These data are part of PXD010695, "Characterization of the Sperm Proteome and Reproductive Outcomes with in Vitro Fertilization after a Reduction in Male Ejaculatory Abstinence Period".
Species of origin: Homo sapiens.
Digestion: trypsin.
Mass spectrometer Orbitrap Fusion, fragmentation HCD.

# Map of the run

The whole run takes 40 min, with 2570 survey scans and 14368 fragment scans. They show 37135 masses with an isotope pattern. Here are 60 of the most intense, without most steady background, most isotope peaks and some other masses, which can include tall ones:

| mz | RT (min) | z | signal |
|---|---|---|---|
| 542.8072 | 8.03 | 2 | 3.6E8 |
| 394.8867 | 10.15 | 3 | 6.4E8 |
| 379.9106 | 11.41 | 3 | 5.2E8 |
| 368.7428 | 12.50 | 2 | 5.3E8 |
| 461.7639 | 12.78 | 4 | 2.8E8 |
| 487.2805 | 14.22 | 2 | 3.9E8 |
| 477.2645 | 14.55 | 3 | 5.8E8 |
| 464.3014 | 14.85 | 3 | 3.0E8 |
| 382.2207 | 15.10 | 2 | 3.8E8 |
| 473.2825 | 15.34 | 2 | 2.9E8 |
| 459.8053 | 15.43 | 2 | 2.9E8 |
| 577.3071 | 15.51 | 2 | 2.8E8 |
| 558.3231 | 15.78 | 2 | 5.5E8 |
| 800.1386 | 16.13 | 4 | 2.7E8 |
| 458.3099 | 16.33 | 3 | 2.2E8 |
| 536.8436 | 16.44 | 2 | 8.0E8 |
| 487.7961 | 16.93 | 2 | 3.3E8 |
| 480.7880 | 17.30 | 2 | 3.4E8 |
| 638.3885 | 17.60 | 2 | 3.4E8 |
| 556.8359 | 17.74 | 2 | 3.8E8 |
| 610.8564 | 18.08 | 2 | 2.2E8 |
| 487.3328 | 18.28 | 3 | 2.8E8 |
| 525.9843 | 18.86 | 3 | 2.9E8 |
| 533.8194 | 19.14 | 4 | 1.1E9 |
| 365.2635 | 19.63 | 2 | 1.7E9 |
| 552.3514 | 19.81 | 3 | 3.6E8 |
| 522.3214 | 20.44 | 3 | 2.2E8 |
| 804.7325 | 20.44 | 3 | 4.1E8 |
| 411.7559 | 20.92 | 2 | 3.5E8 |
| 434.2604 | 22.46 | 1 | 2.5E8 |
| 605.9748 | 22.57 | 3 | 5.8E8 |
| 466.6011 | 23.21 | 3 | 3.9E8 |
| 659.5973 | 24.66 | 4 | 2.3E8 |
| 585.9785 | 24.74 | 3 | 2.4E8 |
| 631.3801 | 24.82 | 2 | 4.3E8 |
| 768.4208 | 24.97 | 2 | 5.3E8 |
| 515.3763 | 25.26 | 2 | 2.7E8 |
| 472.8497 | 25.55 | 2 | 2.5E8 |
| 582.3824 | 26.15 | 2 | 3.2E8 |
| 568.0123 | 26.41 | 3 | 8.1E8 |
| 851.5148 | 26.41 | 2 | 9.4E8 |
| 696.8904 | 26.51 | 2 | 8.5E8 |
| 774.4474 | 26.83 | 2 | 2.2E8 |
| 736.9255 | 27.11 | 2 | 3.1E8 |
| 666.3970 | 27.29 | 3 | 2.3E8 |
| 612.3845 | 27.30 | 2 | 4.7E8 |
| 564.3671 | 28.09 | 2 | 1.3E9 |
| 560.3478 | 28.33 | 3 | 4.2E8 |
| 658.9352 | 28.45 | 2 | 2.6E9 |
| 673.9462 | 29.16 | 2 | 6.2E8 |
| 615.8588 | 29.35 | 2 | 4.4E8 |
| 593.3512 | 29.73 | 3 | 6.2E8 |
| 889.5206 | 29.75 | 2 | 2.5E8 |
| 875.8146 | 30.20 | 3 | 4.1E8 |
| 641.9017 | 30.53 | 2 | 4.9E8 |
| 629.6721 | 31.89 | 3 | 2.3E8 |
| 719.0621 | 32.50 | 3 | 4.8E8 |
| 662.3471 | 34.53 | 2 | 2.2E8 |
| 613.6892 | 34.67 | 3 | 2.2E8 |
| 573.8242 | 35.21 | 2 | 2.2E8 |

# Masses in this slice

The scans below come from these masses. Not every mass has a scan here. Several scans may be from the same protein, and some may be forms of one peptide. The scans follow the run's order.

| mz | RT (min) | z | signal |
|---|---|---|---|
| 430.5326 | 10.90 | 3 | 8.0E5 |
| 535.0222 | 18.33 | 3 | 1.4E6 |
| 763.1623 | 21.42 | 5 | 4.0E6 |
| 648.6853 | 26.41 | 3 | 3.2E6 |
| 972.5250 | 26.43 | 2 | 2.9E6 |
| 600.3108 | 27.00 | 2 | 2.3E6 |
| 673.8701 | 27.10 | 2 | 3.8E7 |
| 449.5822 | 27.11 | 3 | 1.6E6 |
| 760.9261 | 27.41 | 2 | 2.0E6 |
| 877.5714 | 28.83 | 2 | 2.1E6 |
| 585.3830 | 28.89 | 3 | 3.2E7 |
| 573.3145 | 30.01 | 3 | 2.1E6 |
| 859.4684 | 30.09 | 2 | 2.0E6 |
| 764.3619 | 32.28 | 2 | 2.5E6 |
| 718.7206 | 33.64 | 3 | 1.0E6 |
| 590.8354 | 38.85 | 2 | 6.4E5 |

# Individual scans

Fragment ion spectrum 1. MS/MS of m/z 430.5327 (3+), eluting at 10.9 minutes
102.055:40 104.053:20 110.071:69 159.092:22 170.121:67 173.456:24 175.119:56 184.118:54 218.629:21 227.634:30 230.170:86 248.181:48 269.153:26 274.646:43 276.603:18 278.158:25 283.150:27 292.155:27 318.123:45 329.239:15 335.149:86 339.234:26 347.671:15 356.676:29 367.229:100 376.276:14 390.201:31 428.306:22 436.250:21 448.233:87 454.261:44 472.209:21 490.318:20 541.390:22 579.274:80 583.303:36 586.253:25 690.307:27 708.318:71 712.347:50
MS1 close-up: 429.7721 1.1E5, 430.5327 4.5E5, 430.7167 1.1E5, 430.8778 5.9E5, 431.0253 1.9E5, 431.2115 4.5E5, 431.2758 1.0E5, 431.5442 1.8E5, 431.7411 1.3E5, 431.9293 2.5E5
Peptide candidates:
  [TMT6plex]-C[Carbamidomethyl]WQNHC[Carbamidomethyl]R (almost certain)
Protein: Cullin-4B (CUL4B, Q13620)
Matched peaks:
102.055 40 unknown
104.053 20 unknown
110.071 69 imm(H)
159.092 22 imm(W)
170.121 67 unknown
173.456 24 unknown
175.119 56 y1
184.118 54 unknown
218.629 21 unknown
227.634 30 unknown
230.170 86 whole tag
248.181 48 unknown
269.153 26 unknown
274.646 43 unknown
276.603 18 unknown
278.158 25 unknown
283.150 27 unknown
292.155 27 unknown
318.123 45 y2-NH3
329.239 15 unknown
335.149 86 y2
339.234 26 unknown
347.671 15 unknown
356.676 29 unknown
367.229 100 unknown
376.276 14 unknown
390.201 31 b1
428.306 22 unknown
436.250 21 unknown
448.233 87 unknown
454.261 44 unknown
472.209 21 y3
490.318 20 unknown
541.390 22 unknown
579.274 80 unknown
583.303 36 unknown
586.253 25 y4
690.307 27 unknown
708.318 71 unknown
712.347 50 unknown
Likely also present: [TMT6plex]-HSEEMIC[Carbamidomethyl]R/3 at m/z 430.88, with y3 448.233, b2 454.261, y4 579.274, b3 583.303, y5 708.318, b4 712.347

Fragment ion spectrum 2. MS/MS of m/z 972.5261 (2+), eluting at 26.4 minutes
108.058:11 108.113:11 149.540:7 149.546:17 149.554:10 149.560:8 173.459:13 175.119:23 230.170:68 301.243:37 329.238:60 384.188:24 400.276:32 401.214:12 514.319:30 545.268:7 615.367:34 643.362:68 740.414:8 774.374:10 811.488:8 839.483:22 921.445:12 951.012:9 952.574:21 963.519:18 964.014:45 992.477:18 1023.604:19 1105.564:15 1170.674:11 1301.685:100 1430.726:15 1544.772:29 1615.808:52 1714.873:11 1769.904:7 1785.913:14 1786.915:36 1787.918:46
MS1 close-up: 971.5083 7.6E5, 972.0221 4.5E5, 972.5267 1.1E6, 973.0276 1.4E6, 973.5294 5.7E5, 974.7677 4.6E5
Peptide candidates:
  [TMT6plex]-VANEPVLAFTQGSPER (almost certain)
Protein: Delta-1-pyrroline-5-carboxylate dehydrogenase, mitochondrial (ALDH4A1, P30038)
Matched peaks:
108.058 11 unknown
108.113 11 unknown
149.540 7 unknown
149.546 17 unknown
149.554 10 unknown
149.560 8 unknown
173.459 13 unknown
175.119 23 y1
230.170 68 whole tag
301.243 37 a1
329.238 60 b1
384.188 24 y3-NH3
400.276 32 b2
401.214 12 y3
514.319 30 b3
545.268 7 y5
615.367 34 a4
643.362 68 b4
740.414 8 b5
774.374 10 y7
811.488 8 a6
839.483 22 b6
921.445 12 y8
951.012 9 unknown
952.574 21 b7
963.519 18 parent-H2O^2
964.014 45 parent-NH3^2
992.477 18 y9
1023.604 19 b8
1105.564 15 y10
1170.674 11 b9
1301.685 100 y12
1430.726 15 y13
1544.772 29 y14
1615.808 52 y15
1714.873 11 unknown
1769.904 7 unknown
1785.913 14 unknown
1786.915 36 unknown
1787.918 46 unknown

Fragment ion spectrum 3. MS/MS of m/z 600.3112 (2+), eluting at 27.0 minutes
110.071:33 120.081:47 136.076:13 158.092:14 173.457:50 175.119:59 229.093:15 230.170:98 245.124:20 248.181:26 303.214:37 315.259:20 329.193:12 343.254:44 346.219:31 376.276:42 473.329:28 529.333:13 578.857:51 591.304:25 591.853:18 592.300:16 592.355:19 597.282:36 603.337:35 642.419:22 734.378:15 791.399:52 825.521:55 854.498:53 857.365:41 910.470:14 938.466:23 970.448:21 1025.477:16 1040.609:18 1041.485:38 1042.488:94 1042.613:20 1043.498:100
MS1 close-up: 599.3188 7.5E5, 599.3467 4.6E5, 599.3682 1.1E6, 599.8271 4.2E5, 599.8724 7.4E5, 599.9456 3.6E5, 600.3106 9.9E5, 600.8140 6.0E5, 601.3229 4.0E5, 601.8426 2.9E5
Peptide candidates:
  [TMT6plex]-LMEMGFSR (almost certain)
Protein: Ubiquitin-associated domain-containing protein 2 (UBAC2, Q8NBM4) (or a close relative)
Matched peaks:
110.071 33 unknown
120.081 47 imm(F)
136.076 13 unknown
158.092 14 y1-NH3
173.457 50 unknown
175.119 59 y1
229.093 15 unknown
230.170 98 whole tag
245.124 20 y2-NH3
248.181 26 unknown
303.214 37 unknown
315.259 20 a1
329.193 12 unknown
343.254 44 b1
346.219 31 unknown
376.276 42 unknown
473.329 28 unknown
529.333 13 unknown
578.857 51 unknown
591.304 25 parent-H2O^2
591.853 18 unknown
592.300 16 unknown
592.355 19 unknown
597.282 36 y5
603.337 35 b3
642.419 22 unknown
734.378 15 b4
791.399 52 b5
825.521 55 unknown
854.498 53 unknown
857.365 41 y7
910.470 14 a6
938.466 23 b6
970.448 21 unknown
1025.477 16 unknown
1040.609 18 unknown
1041.485 38 unknown
1042.488 94 unknown
1042.613 20 unknown
1043.498 100 unknown

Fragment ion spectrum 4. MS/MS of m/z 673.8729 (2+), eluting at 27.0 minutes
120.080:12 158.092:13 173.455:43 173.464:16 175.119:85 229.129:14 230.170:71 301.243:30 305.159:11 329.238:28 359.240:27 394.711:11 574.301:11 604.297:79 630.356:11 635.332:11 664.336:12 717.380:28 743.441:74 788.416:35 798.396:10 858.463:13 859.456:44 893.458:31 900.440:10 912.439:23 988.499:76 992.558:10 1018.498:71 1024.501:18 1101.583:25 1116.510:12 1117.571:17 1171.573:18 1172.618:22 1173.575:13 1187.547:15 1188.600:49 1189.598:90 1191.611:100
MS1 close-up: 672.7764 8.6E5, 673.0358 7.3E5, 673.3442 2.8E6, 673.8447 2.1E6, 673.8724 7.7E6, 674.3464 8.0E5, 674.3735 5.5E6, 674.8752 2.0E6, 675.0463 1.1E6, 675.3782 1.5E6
Peptide candidates:
  [TMT6plex]-VC[Carbamidomethyl]DIAAELAR (almost certain)
Protein: Importin-5 (IPO5, O00410)
Matched peaks:
120.080 12 unknown
158.092 13 y1-NH3
173.455 43 unknown
173.464 16 unknown
175.119 85 y1
229.129 14 y2-NH3
230.170 71 whole tag
301.243 30 a1
305.159 11 unknown
329.238 28 b1
359.240 27 y3
394.711 11 unknown
574.301 11 unknown
604.297 79 b3
630.356 11 y6
635.332 11 unknown
664.336 12 unknown
717.380 28 b4
743.441 74 y7
788.416 35 b5
798.396 10 unknown
858.463 13 y8
859.456 44 b6
893.458 31 unknown
900.440 10 unknown
912.439 23 unknown
988.499 76 b7
992.558 10 unknown
1018.498 71 y9
1024.501 18 unknown
1101.583 25 b8
1116.510 12 unknown
1117.571 17 unknown
1171.573 18 unknown
1172.618 22 b9
1173.575 13 unknown
1187.547 15 unknown
1188.600 49 unknown
1189.598 90 unknown
1191.611 100 unknown

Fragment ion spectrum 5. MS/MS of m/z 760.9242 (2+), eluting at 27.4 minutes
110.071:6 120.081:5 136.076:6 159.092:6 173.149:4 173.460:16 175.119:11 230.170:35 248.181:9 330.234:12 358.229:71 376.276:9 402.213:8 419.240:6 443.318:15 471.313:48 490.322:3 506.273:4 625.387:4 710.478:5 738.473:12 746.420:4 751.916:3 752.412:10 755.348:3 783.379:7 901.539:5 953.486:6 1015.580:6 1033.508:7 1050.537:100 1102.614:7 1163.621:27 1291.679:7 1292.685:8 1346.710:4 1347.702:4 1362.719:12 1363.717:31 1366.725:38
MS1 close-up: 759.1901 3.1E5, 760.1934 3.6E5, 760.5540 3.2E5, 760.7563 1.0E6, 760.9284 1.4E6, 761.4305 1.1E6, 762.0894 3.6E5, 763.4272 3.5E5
Peptide candidates:
  [TMT6plex]-QIPGIYNSPFR (almost certain)
Protein: Spermatogenesis-associated protein 17 (SPATA17, Q96L03)
Matched peaks:
110.071 6 unknown
120.081 5 imm(F)
136.076 6 imm(Y)
159.092 6 unknown
173.149 4 unknown
173.460 16 unknown
175.119 11 y1
230.170 35 whole tag
248.181 9 unknown
330.234 12 a1
358.229 71 b1
376.276 9 unknown
402.213 8 y3-NH3
419.240 6 y3
443.318 15 a2
471.313 48 b2
490.322 3 unknown
506.273 4 y4
625.387 4 b4
710.478 5 a5
738.473 12 b5
746.420 4 unknown
751.916 3 parent-H2O^2
752.412 10 parent-NH3^2
755.348 3 unknown
783.379 7 y6
901.539 5 b6
953.486 6 y8
1015.580 6 b7
1033.508 7 y9-NH3
1050.537 100 y9
1102.614 7 b8
1163.621 27 y10
1291.679 7 unknown
1292.685 8 unknown
1346.710 4 unknown
1347.702 4 unknown
1362.719 12 unknown
1363.717 31 unknown
1366.725 38 unknown

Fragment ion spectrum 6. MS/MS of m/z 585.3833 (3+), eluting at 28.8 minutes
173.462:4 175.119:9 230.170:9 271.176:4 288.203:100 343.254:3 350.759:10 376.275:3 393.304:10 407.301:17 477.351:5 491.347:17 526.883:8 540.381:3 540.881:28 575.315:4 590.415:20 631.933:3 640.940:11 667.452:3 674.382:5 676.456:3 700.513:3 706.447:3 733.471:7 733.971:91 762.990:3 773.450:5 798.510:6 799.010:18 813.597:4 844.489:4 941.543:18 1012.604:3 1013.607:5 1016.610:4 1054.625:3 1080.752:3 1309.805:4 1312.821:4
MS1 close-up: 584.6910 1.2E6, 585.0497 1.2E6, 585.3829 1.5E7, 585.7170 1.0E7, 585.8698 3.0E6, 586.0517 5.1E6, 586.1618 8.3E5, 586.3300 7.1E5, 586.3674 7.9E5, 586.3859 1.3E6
Peptide candidates:
  [TMT6plex]-LK[TMT6plex]LPAVVTADLR (almost certain)
Protein: Electron transfer flavoprotein subunit beta (ETFB, P38117)
Matched peaks:
173.462 4 unknown
175.119 9 y1
230.170 9 whole tag
271.176 4 y2-NH3
288.203 100 y2
343.254 3 b1
350.759 10 b2^2
376.275 3 unknown
393.304 10 unknown
407.301 17 b3^2
477.351 5 unknown
491.347 17 b5^2
526.883 8 unknown
540.381 3 unknown
540.881 28 b6^2
575.315 4 y5
590.415 20 b7^2
631.933 3 b8-H2O^2
640.940 11 b8^2
667.452 3 b9-H2O^2
674.382 5 y6
676.456 3 b9^2
700.513 3 b2
706.447 3 y11^2
733.471 7 unknown
733.971 91 b10^2
762.990 3 unknown
773.450 5 y7
798.510 6 unknown
799.010 18 unknown
813.597 4 b3
844.489 4 y8
941.543 18 y9
1012.604 3 unknown
1013.607 5 unknown
1016.610 4 unknown
1054.625 3 y10
1080.752 3 b6
1309.805 4 unknown
1312.821 4 unknown

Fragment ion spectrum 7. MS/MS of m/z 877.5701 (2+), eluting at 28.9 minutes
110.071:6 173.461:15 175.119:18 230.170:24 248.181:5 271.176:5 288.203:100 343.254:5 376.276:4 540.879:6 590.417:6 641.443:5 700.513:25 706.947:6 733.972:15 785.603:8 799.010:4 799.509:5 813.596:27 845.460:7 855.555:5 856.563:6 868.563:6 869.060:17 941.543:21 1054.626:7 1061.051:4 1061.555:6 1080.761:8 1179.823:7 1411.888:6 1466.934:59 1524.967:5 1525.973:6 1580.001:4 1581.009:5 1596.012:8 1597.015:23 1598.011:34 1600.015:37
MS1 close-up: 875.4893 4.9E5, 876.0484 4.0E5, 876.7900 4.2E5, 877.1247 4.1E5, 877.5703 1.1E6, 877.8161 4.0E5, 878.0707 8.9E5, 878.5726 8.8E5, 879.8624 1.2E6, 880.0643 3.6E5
The same neutral mass as scan 6, at another charge and at about the same time. The peaks in common include scan 6's b6, b6^2, b7^2, b10^2, y1, y2, y9 and y10.
Peptide candidates:
  [TMT6plex]-LK[TMT6plex]LPAVVTADLR (almost certain)
Protein: Electron transfer flavoprotein subunit beta (ETFB, P38117)
Matched peaks:
110.071 6 unknown
173.461 15 unknown
175.119 18 y1
230.170 24 whole tag
248.181 5 unknown
271.176 5 y2-NH3
288.203 100 y2
343.254 5 b1
376.276 4 unknown
540.879 6 b6^2
590.417 6 b7^2
641.443 5 unknown
700.513 25 b2
706.947 6 unknown
733.972 15 b10^2
785.603 8 a3
799.010 4 unknown
799.509 5 unknown
813.596 27 b3
845.460 7 unknown
855.555 5 unknown
856.563 6 unknown
868.563 6 parent-H2O^2
869.060 17 parent-NH3^2
941.543 21 y9
1054.626 7 y10
1061.051 4 unknown
1061.555 6 unknown
1080.761 8 b6
1179.823 7 b7
1411.888 6 y11
1466.934 59 b10
1524.967 5 unknown
1525.973 6 unknown
1580.001 4 unknown
1581.009 5 unknown
1596.012 8 unknown
1597.015 23 unknown
1598.011 34 unknown
1600.015 37 unknown

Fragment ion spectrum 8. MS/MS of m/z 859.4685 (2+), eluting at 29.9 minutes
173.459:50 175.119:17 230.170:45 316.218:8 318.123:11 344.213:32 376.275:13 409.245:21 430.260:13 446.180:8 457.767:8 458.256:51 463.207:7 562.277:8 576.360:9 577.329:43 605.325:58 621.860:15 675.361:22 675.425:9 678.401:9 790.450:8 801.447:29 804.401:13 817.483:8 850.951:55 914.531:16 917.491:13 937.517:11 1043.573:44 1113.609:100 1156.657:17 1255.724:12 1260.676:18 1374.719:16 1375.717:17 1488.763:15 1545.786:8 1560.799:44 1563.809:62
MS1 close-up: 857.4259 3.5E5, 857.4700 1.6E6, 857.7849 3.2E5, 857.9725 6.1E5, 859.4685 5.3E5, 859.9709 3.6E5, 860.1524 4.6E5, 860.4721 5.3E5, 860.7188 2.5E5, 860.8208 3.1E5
Peptide candidates:
  [TMT6plex]-NNFPVIEIVQC[Carbamidomethyl]R (almost certain)
Protein: Prostate and testis expressed protein 1 (PATE1, Q8WXA2)
Matched peaks:
173.459 50 unknown
175.119 17 y1
230.170 45 whole tag
316.218 8 a1
318.123 11 y2-NH3
344.213 32 b1
376.275 13 unknown
409.245 21 unknown
430.260 13 a2
446.180 8 y3-NH3
457.767 8 unknown
458.256 51 b2
463.207 7 y3
562.277 8 y4
576.360 9 unknown
577.329 43 a3
605.325 58 b3
621.860 15 unknown
675.361 22 y5
675.425 9 unknown
678.401 9 unknown
790.450 8 unknown
801.447 29 b5
804.401 13 y6
817.483 8 unknown
850.951 55 parent-NH3^2
914.531 16 b6
917.491 13 y7
937.517 11 unknown
1043.573 44 b7
1113.609 100 y9
1156.657 17 b8
1255.724 12 b9
1260.676 18 y10
1374.719 16 y11
1375.717 17 y11 iso1
1488.763 15 unknown
1545.786 8 unknown
1560.799 44 unknown
1563.809 62 unknown

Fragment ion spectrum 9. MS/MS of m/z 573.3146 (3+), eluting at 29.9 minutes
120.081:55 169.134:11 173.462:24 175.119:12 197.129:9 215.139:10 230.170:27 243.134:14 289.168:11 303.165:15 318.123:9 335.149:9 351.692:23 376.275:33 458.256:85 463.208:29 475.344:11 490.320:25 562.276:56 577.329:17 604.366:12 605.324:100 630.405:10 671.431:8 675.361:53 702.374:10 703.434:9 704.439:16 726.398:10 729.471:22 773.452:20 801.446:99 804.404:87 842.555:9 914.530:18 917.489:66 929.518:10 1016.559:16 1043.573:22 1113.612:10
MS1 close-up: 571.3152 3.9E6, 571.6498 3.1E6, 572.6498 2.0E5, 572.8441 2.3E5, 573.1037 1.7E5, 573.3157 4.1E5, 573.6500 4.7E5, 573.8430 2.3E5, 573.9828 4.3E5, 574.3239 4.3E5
The same neutral mass as scan 8, in a different charge state and at about the same time. The peaks in common include that scan's b7, y1, y3, y4, y5, y6, y7 and y9.
Peptide candidates:
  [TMT6plex]-NNFPVIEIVQC[Carbamidomethyl]R (almost certain)
Protein: Prostate and testis expressed protein 1 (PATE1, Q8WXA2)
Matched peaks:
120.081 55 imm(F)
169.134 11 internal-PV-CO
173.462 24 unknown
175.119 12 y1
197.129 9 internal-PV
215.139 10 internal-IE-CO
230.170 27 whole tag
243.134 14 internal-IE
289.168 11 unknown
303.165 15 unknown
318.123 9 y2-NH3
335.149 9 y2
351.692 23 unknown
376.275 33 unknown
458.256 85 b2
463.208 29 y3
475.344 11 unknown
490.320 25 unknown
562.276 56 y4
577.329 17 a3
604.366 12 unknown
605.324 100 b3
630.405 10 unknown
671.431 8 unknown
675.361 53 y5
702.374 10 b4
703.434 9 unknown
704.439 16 unknown
726.398 10 unknown
729.471 22 unknown
773.452 20 a5
801.446 99 b5
804.404 87 y6
842.555 9 unknown
914.530 18 b6
917.489 66 y7
929.518 10 unknown
1016.559 16 y8
1043.573 22 b7
1113.612 10 y9

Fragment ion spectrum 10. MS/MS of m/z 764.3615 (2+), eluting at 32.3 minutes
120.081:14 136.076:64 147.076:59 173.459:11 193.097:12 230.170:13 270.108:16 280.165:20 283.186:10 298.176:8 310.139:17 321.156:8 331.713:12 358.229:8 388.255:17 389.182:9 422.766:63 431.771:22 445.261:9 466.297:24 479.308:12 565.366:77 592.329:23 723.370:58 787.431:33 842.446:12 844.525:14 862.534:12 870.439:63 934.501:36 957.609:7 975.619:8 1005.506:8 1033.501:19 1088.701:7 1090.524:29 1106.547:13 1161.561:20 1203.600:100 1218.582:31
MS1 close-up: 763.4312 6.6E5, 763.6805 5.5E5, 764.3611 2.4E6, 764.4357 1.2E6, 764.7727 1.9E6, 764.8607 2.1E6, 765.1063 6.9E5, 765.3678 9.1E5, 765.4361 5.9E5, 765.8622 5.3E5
Peptide candidates:
  [TMT6plex]-QSFMFYGAGYQ (almost certain)
Protein: Transmembrane protease serine 2 (TMPRSS2, O15393)
Matched peaks:
120.081 14 imm(F)
136.076 64 imm(Y)
147.076 59 y1
173.459 11 unknown
193.097 12 unknown
230.170 13 whole tag
270.108 16 unknown
280.165 20 unknown
283.186 10 unknown
298.176 8 unknown
310.139 17 y2
321.156 8 unknown
331.713 12 unknown
358.229 8 b1
388.255 17 unknown
389.182 9 unknown
422.766 63 unknown
431.771 22 unknown
445.261 9 b2
466.297 24 unknown
479.308 12 unknown
565.366 77 unknown
592.329 23 b3
723.370 58 b4
787.431 33 unknown
842.446 12 a5
844.525 14 unknown
862.534 12 unknown
870.439 63 b5
934.501 36 unknown
957.609 7 unknown
975.619 8 unknown
1005.506 8 a6
1033.501 19 b6
1088.701 7 unknown
1090.524 29 b7
1106.547 13 unknown
1161.561 20 b8
1203.600 100 unknown
1218.582 31 b9

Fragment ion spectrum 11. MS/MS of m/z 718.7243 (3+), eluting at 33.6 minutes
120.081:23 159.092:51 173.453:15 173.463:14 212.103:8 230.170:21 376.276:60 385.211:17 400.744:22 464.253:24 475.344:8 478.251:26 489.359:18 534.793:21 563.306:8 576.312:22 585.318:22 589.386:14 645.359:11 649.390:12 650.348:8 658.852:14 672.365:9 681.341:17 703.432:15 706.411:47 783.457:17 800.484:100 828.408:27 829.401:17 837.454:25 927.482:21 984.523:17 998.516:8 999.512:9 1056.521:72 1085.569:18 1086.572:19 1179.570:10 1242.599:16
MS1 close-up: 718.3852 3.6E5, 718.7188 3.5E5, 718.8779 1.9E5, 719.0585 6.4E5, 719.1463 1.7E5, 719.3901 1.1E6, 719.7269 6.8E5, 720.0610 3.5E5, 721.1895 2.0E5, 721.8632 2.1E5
Peptide candidates:
  [TMT6plex]-RDGNPWLTFMGC[Carbamidomethyl]LK[TMT6plex] via the M+1 peak (highly likely)
Protein: Prostate and testis expressed protein 1 (PATE1, Q8WXA2)
Matched peaks:
120.081 23 imm(F)
159.092 51 imm(W)
173.453 15 unknown
173.463 14 unknown
212.103 8 internal-NP
230.170 21 whole tag
376.276 60 y1
385.211 17 b5^2
400.744 22 unknown
464.253 24 unknown
475.344 8 unknown
478.251 26 b6^2
489.359 18 y2
534.793 21 b7^2
563.306 8 unknown
576.312 22 b8-H2O^2
585.318 22 b8^2
589.386 14 unknown
645.359 11 unknown
649.390 12 y3
650.348 8 unknown
658.852 14 b9^2
672.365 9 b4
681.341 17 unknown
703.432 15 unknown
706.411 47 y4
783.457 17 unknown
800.484 100 unknown
828.408 27 unknown
829.401 17 unknown
837.454 25 y5
927.482 21 unknown
984.523 17 y6
998.516 8 unknown
999.512 9 unknown
1056.521 72 unknown
1085.569 18 y7
1086.572 19 y7 iso1
1179.570 10 unknown
1242.599 16 unknown

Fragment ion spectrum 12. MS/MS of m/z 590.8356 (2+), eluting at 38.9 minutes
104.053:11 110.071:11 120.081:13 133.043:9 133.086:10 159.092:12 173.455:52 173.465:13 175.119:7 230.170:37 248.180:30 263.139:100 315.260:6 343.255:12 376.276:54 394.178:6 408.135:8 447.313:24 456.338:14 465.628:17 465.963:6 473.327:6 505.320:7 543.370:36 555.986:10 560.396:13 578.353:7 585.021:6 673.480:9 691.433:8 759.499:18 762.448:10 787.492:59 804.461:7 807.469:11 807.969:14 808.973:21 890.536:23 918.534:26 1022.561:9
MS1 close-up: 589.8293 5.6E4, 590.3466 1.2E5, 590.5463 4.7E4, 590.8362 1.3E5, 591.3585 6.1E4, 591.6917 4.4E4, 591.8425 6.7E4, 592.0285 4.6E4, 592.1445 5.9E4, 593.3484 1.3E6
Peptide candidates: no confident match

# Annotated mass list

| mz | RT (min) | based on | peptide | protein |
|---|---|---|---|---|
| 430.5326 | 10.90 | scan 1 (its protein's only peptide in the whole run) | [TMT6plex]-C[Carbamidomethyl]WQNHC[Carbamidomethyl]R | CUL4B (rests on one peptide) |
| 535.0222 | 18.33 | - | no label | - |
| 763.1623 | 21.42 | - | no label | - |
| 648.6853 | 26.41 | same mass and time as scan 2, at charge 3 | [TMT6plex]-VANEPVLAFTQGSPER | ALDH4A1 |
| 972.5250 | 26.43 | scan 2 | [TMT6plex]-VANEPVLAFTQGSPER | ALDH4A1 |
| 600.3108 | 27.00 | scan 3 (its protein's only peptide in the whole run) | [TMT6plex]-LMEMGFSR | UBAC2 (or a close relative) (rests on one peptide) |
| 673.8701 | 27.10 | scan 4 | [TMT6plex]-VC[Carbamidomethyl]DIAAELAR | IPO5 |
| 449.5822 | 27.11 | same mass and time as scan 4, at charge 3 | [TMT6plex]-VC[Carbamidomethyl]DIAAELAR | IPO5 |
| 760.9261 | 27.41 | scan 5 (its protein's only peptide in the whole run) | [TMT6plex]-QIPGIYNSPFR | SPATA17 (rests on one peptide) |
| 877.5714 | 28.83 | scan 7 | [TMT6plex]-LK[TMT6plex]LPAVVTADLR | ETFB |
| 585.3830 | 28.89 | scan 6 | [TMT6plex]-LK[TMT6plex]LPAVVTADLR | ETFB |
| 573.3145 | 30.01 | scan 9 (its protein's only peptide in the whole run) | [TMT6plex]-NNFPVIEIVQC[Carbamidomethyl]R | PATE1 (rests on one peptide) |
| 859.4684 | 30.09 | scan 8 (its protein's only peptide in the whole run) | [TMT6plex]-NNFPVIEIVQC[Carbamidomethyl]R | PATE1 (rests on one peptide) |
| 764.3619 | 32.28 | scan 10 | [TMT6plex]-QSFMFYGAGYQ | TMPRSS2 |
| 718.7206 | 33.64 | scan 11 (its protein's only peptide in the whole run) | [TMT6plex]-RDGNPWLTFMGC[Carbamidomethyl]LK[TMT6plex] via the M+1 peak | PATE1 (rests on one peptide) |
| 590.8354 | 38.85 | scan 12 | no label | - |

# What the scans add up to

- Scans 8, 9 and 11: 2 peptides of Prostate and testis expressed protein 1 (PATE1, Q8WXA2). These scans cover residues 38-49 and 83-96 of its 126 residues.